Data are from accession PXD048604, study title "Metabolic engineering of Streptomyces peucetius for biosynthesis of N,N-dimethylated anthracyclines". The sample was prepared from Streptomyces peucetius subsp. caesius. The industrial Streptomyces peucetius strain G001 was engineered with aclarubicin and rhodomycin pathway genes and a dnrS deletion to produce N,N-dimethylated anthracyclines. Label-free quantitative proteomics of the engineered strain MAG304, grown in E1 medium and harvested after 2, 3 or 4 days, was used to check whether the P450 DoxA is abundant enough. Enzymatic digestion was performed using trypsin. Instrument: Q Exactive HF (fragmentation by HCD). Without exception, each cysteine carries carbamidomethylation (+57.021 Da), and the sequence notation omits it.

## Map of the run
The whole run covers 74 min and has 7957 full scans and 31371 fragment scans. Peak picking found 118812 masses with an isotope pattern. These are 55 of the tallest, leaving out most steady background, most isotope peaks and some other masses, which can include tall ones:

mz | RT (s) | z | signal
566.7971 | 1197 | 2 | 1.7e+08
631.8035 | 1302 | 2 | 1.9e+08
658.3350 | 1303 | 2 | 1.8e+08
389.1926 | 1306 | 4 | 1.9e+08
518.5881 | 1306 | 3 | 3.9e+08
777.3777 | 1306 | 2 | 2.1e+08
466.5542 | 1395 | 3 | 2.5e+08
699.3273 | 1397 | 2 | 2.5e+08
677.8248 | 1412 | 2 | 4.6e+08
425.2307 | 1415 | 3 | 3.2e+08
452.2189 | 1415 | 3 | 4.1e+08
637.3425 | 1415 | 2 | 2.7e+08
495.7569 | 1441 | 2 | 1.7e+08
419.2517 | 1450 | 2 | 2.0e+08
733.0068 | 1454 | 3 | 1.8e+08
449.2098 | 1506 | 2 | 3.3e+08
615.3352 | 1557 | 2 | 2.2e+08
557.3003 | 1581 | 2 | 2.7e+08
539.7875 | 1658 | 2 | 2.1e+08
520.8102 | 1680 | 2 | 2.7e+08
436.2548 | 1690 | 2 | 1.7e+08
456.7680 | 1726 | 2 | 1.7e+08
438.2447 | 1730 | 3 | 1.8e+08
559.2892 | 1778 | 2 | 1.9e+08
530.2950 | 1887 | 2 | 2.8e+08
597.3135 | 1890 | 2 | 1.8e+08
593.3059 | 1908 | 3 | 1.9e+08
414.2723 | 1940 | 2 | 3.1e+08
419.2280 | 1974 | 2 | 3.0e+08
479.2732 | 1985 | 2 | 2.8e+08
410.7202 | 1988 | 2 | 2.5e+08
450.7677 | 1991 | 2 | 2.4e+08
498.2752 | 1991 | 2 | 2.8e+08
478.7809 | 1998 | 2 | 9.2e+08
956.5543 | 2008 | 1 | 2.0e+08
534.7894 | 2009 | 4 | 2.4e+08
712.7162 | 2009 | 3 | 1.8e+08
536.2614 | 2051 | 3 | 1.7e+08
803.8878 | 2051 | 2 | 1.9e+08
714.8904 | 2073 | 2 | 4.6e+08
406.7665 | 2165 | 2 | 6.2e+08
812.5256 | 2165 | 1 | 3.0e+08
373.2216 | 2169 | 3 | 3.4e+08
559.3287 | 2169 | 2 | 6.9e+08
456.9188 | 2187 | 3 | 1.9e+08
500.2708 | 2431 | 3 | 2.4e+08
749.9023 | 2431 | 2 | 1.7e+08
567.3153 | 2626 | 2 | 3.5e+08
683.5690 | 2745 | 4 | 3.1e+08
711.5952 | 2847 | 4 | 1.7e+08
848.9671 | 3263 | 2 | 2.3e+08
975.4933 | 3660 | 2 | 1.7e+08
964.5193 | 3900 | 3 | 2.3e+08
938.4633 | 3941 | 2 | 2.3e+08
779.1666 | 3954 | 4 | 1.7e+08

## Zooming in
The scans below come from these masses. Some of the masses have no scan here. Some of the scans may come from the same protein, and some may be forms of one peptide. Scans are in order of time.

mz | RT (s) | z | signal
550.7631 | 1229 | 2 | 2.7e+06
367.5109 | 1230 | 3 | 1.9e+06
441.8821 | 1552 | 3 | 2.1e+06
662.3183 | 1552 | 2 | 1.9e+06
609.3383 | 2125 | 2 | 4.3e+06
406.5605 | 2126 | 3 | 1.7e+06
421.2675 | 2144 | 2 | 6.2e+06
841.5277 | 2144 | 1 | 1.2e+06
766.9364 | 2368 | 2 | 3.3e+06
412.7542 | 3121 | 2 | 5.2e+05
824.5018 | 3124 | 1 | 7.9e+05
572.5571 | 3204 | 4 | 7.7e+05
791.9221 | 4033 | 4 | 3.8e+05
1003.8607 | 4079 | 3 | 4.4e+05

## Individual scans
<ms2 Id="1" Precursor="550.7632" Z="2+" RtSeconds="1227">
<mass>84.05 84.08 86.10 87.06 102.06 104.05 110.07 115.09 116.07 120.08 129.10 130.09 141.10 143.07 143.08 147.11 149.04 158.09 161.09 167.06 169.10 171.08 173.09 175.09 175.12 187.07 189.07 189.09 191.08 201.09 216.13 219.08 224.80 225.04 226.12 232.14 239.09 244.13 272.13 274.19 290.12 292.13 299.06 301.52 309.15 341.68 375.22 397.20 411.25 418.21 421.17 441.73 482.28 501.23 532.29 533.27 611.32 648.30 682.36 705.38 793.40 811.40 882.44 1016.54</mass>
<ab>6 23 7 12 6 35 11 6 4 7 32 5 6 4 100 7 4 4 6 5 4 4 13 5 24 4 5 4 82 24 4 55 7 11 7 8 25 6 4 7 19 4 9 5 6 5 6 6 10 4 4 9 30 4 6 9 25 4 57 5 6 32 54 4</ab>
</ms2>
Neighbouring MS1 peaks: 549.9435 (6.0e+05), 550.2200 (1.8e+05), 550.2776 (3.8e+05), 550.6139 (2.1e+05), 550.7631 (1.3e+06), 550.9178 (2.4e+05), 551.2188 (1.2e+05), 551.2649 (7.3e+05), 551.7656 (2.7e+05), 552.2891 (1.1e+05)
Best match: SMAEAEAHVR
Match confidence: 99%
Next best: none found
From: Succinyl-diaminopimelate desuccinylase (dapE, A0ABY6IBW5)
Ions assigned:
* 84.05 = immonium E-H2O
* 102.06 = immonium E
* 104.05 = immonium M
* 110.07 = immonium H
* 158.09 = y1-NH3
* 173.09 = internal-AE-CO
* 175.12 = y1
* 191.08 = a2
* 201.09 = internal-AE
* 219.08 = b2
* 272.13 = internal-AEA
* 274.19 = y2
* 290.12 = b3
* 341.68 = y6²⁺
* 397.20 = y7-H2O²⁺
* 411.25 = y3
* 441.73 = y8²⁺
* 482.28 = y4
* 611.32 = y5
* 682.36 = y6
* 793.40 = y7-H2O
* 811.40 = y7
* 882.44 = y8

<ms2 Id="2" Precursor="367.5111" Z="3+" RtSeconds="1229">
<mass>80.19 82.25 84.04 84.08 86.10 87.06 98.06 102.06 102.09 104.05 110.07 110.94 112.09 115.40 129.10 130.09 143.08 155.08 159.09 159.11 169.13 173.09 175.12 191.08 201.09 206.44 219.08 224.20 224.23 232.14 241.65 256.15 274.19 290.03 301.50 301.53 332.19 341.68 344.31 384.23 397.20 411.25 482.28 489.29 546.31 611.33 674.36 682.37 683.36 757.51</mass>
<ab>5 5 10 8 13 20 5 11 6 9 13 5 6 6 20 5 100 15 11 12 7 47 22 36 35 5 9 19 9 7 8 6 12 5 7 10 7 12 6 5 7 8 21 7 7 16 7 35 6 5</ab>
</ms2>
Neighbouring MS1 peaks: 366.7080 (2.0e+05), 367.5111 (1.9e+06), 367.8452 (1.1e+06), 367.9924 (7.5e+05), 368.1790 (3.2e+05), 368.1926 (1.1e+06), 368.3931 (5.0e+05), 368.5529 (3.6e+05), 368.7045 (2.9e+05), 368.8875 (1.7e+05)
Same neutral mass as scan 1, in a different charge state and at about the same time. Shared peaks include scan 1's b2, y1, y2, y3, y4, y5, y6 and y6²⁺.
Best match: SMAEAEAHVR
Match confidence: 99%
Next best: none found
From: Succinyl-diaminopimelate desuccinylase (dapE, A0ABY6IBW5)
Ions assigned:
* 84.04 = immonium E-H2O
* 102.06 = immonium E
* 104.05 = immonium M
* 110.07 = immonium H
* 112.09 = immonium R-NH3
* 175.12 = y1
* 191.08 = a2
* 219.08 = b2
* 241.65 = y4²⁺
* 274.19 = y2
* 341.68 = y6²⁺
* 397.20 = y7-H2O²⁺
* 411.25 = y3
* 482.28 = y4
* 611.33 = y5
* 682.37 = y6

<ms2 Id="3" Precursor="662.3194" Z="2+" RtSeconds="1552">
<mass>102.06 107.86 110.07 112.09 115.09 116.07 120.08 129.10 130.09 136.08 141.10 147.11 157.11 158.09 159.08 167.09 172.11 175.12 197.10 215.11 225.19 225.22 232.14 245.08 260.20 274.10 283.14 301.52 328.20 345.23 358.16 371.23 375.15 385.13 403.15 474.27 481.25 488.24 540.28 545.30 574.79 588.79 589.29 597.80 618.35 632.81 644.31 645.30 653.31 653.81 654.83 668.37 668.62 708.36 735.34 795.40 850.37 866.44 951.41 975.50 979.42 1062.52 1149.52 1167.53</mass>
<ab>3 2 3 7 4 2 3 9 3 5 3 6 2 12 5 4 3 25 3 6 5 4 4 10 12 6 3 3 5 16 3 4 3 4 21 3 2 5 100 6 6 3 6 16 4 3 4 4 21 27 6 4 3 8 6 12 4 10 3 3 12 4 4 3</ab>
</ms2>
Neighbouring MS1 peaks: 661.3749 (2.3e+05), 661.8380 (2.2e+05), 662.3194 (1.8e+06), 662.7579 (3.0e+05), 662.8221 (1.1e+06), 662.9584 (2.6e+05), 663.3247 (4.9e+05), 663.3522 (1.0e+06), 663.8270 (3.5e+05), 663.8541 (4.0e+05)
Best match: EN[+0.9840]GRASYAELGR
Match confidence: 99%
Next best: none found
From: Lrp/AsnC family transcriptional regulator (OGH68_21075, A0ABY6IBX4)
Ions assigned:
* 102.06 = a1
* 112.09 = immonium R-NH3
* 136.08 = immonium Y
* 157.11 = y1-H2O
* 158.09 = y1-NH3
* 159.08 = internal-AS
* 175.12 = y1
* 215.11 = y2-NH3
* 232.14 = y2
* 245.08 = b2
* 274.10 = a3
* 328.20 = y3-NH3
* 345.23 = y3
* 474.27 = y4
* 540.28 = y10²⁺
* 545.30 = y5
* 588.79 = y11-H2O²⁺
* 589.29 = y11-NH3²⁺
* 597.80 = y11²⁺
* 653.31 = precursor-H2O²⁺
* 653.81 = precursor-NH3²⁺
* 795.40 = y7
* 850.37 = b8
* 866.44 = y8
* 951.41 = a9
* 979.42 = b9
* 1149.52 = b11

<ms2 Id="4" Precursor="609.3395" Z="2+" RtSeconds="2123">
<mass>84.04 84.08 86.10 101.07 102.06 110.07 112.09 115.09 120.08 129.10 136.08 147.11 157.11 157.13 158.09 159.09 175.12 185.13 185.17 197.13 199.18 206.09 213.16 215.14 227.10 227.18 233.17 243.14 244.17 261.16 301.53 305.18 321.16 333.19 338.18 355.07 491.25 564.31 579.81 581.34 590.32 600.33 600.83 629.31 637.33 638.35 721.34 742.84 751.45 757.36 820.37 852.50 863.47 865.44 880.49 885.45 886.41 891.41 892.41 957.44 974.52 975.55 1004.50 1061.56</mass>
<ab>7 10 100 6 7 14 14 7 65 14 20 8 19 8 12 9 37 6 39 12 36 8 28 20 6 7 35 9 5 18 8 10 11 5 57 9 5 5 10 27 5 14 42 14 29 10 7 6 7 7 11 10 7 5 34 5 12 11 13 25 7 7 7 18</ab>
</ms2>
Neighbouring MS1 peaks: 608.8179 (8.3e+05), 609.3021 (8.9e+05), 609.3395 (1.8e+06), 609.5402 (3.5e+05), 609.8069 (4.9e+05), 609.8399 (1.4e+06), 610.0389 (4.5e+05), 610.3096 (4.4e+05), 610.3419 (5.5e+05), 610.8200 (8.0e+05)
Best match: RPVIDGLEYR
Match confidence: 99%
Next best: none found
From: Succinyl-diaminopimelate desuccinylase (dapE, A0ABY6IBW5)
Ions assigned:
* 84.04 = immonium E-H2O
* 86.10 = immonium L/I
* 102.06 = immonium E
* 112.09 = immonium R-NH3
* 136.08 = immonium Y
* 157.11 = y1-H2O
* 158.09 = y1-NH3
* 175.12 = y1
* 197.13 = internal-PV
* 215.14 = internal-LE-CO
* 243.14 = internal-LE
* 321.16 = y2-NH3
* 338.18 = y2
* 564.31 = b5-NH3
* 581.34 = b5
* 600.33 = precursor-H2O²⁺
* 600.83 = precursor-NH3²⁺
* 637.33 = y5
* 751.45 = b7
* 852.50 = a8
* 863.47 = b8-NH3
* 865.44 = y7
* 880.49 = b8
* 1061.56 = y9
Looks chimeric with: VLIADDVADTGK, 2+, precursor 608.82. Ions: y1 147.11, b2 213.16, y3 305.18, y5 491.25, y6 590.32, y8 820.37, y9 891.41

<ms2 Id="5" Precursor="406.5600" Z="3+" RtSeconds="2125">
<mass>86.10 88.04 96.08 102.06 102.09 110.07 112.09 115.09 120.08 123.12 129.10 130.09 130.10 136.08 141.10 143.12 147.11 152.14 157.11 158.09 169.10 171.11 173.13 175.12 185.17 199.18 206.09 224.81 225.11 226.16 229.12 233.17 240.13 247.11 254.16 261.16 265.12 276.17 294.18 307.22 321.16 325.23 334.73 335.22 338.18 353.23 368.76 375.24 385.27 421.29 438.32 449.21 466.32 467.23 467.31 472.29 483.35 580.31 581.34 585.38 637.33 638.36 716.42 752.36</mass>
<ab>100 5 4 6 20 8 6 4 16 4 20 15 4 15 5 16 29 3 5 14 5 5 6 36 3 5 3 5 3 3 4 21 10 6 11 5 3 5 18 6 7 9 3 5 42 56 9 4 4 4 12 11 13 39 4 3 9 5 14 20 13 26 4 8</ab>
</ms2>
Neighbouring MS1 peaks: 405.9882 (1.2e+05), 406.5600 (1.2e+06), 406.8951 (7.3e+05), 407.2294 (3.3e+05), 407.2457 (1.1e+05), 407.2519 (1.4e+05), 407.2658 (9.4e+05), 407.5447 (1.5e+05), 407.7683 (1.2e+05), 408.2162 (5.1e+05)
Same neutral mass as scan 4, in a different charge state and at about the same time. Recurring here: scan 4's b5, y1, y2 and y5.
Best match: RPVIDGLEYR
Match confidence: 99%
Next best: none found
From: Succinyl-diaminopimelate desuccinylase (dapE, A0ABY6IBW5)
Ions assigned:
* 86.10 = immonium L/I
* 88.04 = immonium D
* 102.06 = immonium E
* 112.09 = immonium R-NH3
* 136.08 = immonium Y
* 143.12 = internal-GL-CO
* 157.11 = y1-H2O
* 158.09 = y1-NH3
* 171.11 = internal-GL
* 175.12 = y1
* 225.11 = y3-H2O²⁺
* 229.12 = internal-ID
* 254.16 = b2
* 321.16 = y2-NH3
* 325.23 = a3
* 335.22 = b3-H2O
* 338.18 = y2
* 353.23 = b3
* 438.32 = a4
* 449.21 = y3-H2O
* 466.32 = b4
* 467.23 = y3
* 580.31 = y4
* 581.34 = b5
* 637.33 = y5
* 638.36 = b6
* 752.36 = y6

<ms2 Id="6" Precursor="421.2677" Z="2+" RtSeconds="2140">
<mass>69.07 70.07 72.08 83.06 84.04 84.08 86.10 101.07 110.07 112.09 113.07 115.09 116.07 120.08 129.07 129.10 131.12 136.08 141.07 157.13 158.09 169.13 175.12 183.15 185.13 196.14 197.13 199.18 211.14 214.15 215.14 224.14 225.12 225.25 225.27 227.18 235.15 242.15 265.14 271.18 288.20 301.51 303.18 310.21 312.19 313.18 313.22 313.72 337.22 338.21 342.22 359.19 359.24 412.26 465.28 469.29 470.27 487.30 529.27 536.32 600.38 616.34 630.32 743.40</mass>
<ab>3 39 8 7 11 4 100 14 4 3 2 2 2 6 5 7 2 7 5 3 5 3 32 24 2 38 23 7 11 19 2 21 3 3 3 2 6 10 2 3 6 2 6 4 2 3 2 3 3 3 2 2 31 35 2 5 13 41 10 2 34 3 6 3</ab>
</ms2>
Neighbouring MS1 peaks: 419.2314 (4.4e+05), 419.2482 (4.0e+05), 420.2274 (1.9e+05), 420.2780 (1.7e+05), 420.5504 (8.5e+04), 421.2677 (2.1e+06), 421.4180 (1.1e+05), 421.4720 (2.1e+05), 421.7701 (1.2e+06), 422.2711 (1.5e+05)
Best match: QLIQALR
Match confidence: 99%
Next best: none found
From: Lrp/AsnC family transcriptional regulator (OGH68_21075, A0ABY6IBX4)
Ions assigned:
* 84.04 = immonium Q-NH3
* 86.10 = immonium L/I
* 101.07 = a1
* 112.09 = immonium R-NH3
* 157.13 = internal-AL-CO
* 158.09 = y1-NH3
* 175.12 = y1
* 185.13 = internal-AL
* 199.18 = internal-LI-CO
* 214.15 = a2
* 224.14 = b2-H2O
* 225.12 = b2-NH3
* 227.18 = internal-LI
* 242.15 = b2
* 271.18 = y2-NH3
* 288.20 = y2
* 337.22 = b3-H2O
* 338.21 = b3-NH3
* 342.22 = y3-NH3
* 359.24 = y3
* 412.26 = precursor-H2O²⁺
* 465.28 = b4-H2O
* 469.29 = y4-H2O
* 470.27 = y4-NH3
* 487.30 = y4
* 536.32 = b5-H2O
* 600.38 = y5

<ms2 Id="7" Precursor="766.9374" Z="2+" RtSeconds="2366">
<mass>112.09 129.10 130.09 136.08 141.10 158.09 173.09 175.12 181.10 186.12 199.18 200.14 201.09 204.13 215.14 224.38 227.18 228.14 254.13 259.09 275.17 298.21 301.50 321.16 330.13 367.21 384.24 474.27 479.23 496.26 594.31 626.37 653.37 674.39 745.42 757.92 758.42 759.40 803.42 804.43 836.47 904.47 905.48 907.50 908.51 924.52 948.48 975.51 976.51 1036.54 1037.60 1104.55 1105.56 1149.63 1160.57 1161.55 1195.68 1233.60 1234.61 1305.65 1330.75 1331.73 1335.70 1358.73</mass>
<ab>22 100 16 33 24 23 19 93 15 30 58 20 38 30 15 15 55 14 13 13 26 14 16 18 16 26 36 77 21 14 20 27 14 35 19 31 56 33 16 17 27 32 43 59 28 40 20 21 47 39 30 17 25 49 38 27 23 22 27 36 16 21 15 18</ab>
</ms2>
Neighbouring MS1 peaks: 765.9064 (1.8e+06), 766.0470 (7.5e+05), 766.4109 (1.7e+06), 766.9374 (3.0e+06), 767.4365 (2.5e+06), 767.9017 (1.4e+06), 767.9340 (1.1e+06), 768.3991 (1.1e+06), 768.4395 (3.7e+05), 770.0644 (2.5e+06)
Best match: INRLEAAGVITGYR
Match confidence: 90%
Next best: none found
From: Lrp/AsnC family transcriptional regulator (OGH68_21075, A0ABY6IBX4)
Ions assigned:
* 112.09 = immonium R-NH3
* 136.08 = immonium Y
* 158.09 = y1-NH3
* 175.12 = y1
* 200.14 = a2
* 228.14 = b2
* 321.16 = y2-NH3
* 367.21 = b3-NH3
* 384.24 = b3
* 479.23 = y4-NH3
* 496.26 = y4
* 626.37 = b5
* 653.37 = y12²⁺
* 757.92 = precursor-H2O²⁺
* 758.42 = precursor-NH3²⁺
* 836.47 = y8
* 907.50 = y9
* 924.52 = b9
* 1036.54 = y10
* 1037.60 = b10
* 1149.63 = y11
* 1195.68 = b12
* 1330.75 = a13
* 1358.73 = b13
Looks chimeric with: LLAEEATESIPTTR, 2+, precursor 765.91. Ions: b2 227.18, b3 298.21, y4 474.27, y6 674.39, y7 803.42, y8 904.47, y9 975.51, y10 1104.55, y11 1233.60

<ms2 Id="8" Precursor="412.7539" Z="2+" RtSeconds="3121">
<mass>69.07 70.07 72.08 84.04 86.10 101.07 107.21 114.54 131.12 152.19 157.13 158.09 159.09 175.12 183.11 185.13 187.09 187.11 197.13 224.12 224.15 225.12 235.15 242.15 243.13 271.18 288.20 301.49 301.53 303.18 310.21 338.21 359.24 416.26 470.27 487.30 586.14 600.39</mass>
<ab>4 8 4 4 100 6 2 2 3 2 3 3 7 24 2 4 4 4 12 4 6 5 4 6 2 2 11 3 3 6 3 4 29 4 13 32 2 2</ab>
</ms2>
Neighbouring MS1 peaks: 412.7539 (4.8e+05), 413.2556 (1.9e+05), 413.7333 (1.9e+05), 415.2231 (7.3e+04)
Compared with scan 6, this peptide measures about 17.03 Da lighter. Recurring here: that scan's y1, y2, y3, y4 and y5. Moved by the same mass: scan 6's b2 to 225.12.
Best match: [-17.0265]-QLIQALR
Match confidence: 99%
Next best: none found
From: Lrp/AsnC family transcriptional regulator (OGH68_21075, A0ABY6IBX4)
Ions assigned:
* 84.04 = a1
* 86.10 = immonium L/I
* 101.07 = immonium Q
* 157.13 = internal-AL-CO
* 158.09 = y1-NH3
* 175.12 = y1
* 185.13 = internal-AL
* 197.13 = a2
* 225.12 = b2
* 242.15 = internal-IQ
* 271.18 = y2-NH3
* 288.20 = y2
* 310.21 = a3
* 338.21 = b3
* 359.24 = y3
* 470.27 = y4-NH3
* 487.30 = y4
* 600.39 = y5

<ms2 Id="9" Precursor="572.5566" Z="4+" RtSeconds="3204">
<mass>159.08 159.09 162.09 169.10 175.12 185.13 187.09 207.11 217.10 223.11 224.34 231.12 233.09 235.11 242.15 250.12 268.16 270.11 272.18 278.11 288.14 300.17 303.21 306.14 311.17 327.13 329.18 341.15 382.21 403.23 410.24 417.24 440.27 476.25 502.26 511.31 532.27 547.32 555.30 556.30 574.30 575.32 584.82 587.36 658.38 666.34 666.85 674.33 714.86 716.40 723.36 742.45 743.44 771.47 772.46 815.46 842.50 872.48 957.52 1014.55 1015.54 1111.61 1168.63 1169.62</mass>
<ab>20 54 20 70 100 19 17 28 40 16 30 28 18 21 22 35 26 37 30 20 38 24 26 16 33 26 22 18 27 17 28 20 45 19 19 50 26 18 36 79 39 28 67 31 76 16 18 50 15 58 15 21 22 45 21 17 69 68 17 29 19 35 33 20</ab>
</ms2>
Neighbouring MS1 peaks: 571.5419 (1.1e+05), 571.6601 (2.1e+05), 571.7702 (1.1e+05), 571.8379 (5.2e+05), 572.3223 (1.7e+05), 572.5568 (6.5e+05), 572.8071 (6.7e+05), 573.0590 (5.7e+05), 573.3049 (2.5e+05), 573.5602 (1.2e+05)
Best match: FSALGVPAVNYGPGDALFAHKR
Match confidence: 99%
Next best: none found
From: Succinyl-diaminopimelate desuccinylase (dapE, A0ABY6IBW5)
Ions assigned:
* 169.10 = internal-PA
* 175.12 = y1
* 185.13 = internal-AL
* 207.11 = a2
* 217.10 = b2-H2O
* 235.11 = b2
* 242.15 = internal-ALG
* 250.12 = internal-NY-CO
* 268.16 = internal-VPA
* 270.11 = internal-PGD
* 278.11 = internal-NY
* 288.14 = b3-H2O
* 303.21 = y2
* 306.14 = b3
* 327.13 = internal-GPGD
* 341.15 = internal-PGDA
* 382.21 = internal-PAVN
* 440.27 = y3
* 476.25 = b5
* 511.31 = y4
* 547.32 = a6
* 556.30 = y10²⁺
* 575.32 = b6
* 584.82 = y11²⁺
* 658.38 = y5
* 666.34 = y12²⁺
* 666.85 = y12²⁺ isotope
* 714.86 = y13-NH3²⁺
* 723.36 = y13²⁺
* 771.47 = y6
* 842.50 = y7
* 957.52 = y8
* 1014.55 = y9
* 1111.61 = y10
* 1168.63 = y11
Looks chimeric with: TGLGVEALLDR, 2+, precursor 572.32. Ions: b2 159.08, b4 329.18, y3 403.23, y5 587.36, y6 716.40, y7 815.46, y8 872.48

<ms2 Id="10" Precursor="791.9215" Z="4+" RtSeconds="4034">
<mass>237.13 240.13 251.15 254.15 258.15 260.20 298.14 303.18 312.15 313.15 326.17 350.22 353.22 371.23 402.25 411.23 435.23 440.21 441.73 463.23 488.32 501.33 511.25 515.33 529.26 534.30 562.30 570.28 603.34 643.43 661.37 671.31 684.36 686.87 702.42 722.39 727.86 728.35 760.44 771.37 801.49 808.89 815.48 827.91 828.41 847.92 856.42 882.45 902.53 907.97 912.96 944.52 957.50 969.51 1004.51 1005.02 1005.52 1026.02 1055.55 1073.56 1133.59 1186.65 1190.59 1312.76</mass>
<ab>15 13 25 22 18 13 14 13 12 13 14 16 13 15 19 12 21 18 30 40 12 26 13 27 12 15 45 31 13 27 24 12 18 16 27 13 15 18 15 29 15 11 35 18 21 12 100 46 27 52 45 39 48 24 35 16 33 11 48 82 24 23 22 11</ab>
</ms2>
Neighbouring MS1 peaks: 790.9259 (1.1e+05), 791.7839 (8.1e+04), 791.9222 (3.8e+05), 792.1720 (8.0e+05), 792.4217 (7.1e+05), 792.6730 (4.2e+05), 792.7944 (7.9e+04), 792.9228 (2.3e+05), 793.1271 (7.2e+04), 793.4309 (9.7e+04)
Best match: ATVDAASLGLGVTALIGISLSDAADHEDVARR
Match confidence: 90%
Next best: none found
From: Lrp/AsnC family transcriptional regulator (OGH68_21075, A0ABY6IBX4)
Ions assigned:
* 240.13 = internal-SLG-H2O
* 254.15 = b3-H2O
* 258.15 = internal-SLG
* 371.23 = internal-SLGL
* 440.21 = b5-H2O
* 441.73 = y7²⁺
* 501.33 = y4
* 511.25 = b6-H2O
* 529.26 = b6
* 570.28 = y10²⁺
* 671.31 = y12²⁺
* 727.86 = y13²⁺
* 771.37 = y14²⁺
* 827.91 = y15²⁺
* 828.41 = y15²⁺ isotope
* 856.42 = y16²⁺
* 882.45 = y7
* 912.96 = y17²⁺
* 969.51 = y18²⁺
* 1005.02 = y19²⁺
* 1005.52 = y19²⁺ isotope
* 1055.55 = y20²⁺
* 1133.59 = y22²⁺

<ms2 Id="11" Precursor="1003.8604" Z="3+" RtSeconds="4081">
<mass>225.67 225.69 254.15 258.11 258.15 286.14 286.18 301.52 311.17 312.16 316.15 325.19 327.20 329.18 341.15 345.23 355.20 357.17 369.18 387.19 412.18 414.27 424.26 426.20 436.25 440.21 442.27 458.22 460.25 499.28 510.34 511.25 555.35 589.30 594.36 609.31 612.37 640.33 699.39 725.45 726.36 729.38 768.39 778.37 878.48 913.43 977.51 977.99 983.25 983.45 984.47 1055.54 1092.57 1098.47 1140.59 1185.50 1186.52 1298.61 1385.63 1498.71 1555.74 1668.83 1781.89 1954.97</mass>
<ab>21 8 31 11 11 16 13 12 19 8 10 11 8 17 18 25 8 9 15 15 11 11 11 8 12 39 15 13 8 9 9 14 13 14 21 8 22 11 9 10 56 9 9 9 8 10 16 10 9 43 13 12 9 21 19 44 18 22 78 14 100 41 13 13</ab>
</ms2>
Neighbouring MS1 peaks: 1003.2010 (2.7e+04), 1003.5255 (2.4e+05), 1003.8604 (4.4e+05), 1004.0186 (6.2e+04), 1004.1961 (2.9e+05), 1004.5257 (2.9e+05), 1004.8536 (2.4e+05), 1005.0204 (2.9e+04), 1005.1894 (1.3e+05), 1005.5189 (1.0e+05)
Best match: ATVDAASLGLGVTALIGISLSDAADHEDVAR isolated at M+1
Match confidence: 99%
Next best: none found
From: Lrp/AsnC family transcriptional regulator (OGH68_21075, A0ABY6IBX4)
Ions assigned:
* 254.15 = b3-H2O
* 258.11 = internal-DAA
* 258.15 = internal-SLG
* 286.14 = y5-H2O²⁺
* 286.18 = internal-TAL
* 316.15 = internal-TVD
* 327.20 = internal-GLGV
* 329.18 = internal-ASLG
* 345.23 = y3
* 369.18 = b4-H2O
* 387.19 = b4
* 412.18 = y7-H2O²⁺
* 440.21 = b5-H2O
* 458.22 = b5
* 460.25 = y4
* 511.25 = b6-H2O
* 589.30 = y5
* 726.36 = y6
* 729.38 = b8
* 768.39 = b9-H2O
* 778.37 = y15²⁺
* 977.51 = y19²⁺
* 983.45 = y9
* 1055.54 = y21²⁺
* 1098.47 = y10
* 1140.59 = y23²⁺
* 1185.50 = y11
* 1298.61 = y12
* 1385.63 = y13
* 1498.71 = y14
* 1555.74 = y15
* 1668.83 = y16
* 1781.89 = y17

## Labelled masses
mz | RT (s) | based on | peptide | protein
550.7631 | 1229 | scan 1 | SMAEAEAHVR | dapE
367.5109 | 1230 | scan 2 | SMAEAEAHVR | dapE
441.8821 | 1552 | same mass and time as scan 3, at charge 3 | EN[+0.9840]GRASYAELGR | Lrp/AsnC family transcriptional regulator (A0ABY6IBX4)
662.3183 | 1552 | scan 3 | EN[+0.9840]GRASYAELGR | Lrp/AsnC family transcriptional regulator (A0ABY6IBX4)
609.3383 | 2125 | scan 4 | RPVIDGLEYR | dapE
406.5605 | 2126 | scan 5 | RPVIDGLEYR | dapE
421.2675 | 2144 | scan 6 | QLIQALR | Lrp/AsnC family transcriptional regulator (A0ABY6IBX4)
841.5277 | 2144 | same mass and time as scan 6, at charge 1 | QLIQALR | Lrp/AsnC family transcriptional regulator (A0ABY6IBX4)
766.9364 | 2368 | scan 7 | INRLEAAGVITGYR | Lrp/AsnC family transcriptional regulator (A0ABY6IBX4)
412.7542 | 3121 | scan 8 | [-17.0265]-QLIQALR | Lrp/AsnC family transcriptional regulator (A0ABY6IBX4)
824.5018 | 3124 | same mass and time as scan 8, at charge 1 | [-17.0265]-QLIQALR | Lrp/AsnC family transcriptional regulator (A0ABY6IBX4)
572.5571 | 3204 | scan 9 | FSALGVPAVNYGPGDALFAHKR | dapE
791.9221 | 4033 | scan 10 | ATVDAASLGLGVTALIGISLSDAADHEDVARR | Lrp/AsnC family transcriptional regulator (A0ABY6IBX4)
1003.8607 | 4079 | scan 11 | ATVDAASLGLGVTALIGISLSDAADHEDVAR isolated at M+1 | Lrp/AsnC family transcriptional regulator (A0ABY6IBX4)

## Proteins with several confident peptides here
- Scans 1, 2, 4, 5 and 9: 3 peptides of Succinyl-diaminopimelate desuccinylase (dapE, A0ABY6IBW5). These scans cover residues 212-221, 255-264 and 316-337 of its 359 residues.
- Scans 3, 6, 7, 8, 10 and 11: 5 peptides of Lrp/AsnC family transcriptional regulator (OGH68_21075, A0ABY6IBX4). These scans cover residues 7-25 and 38-83 of its 151 residues.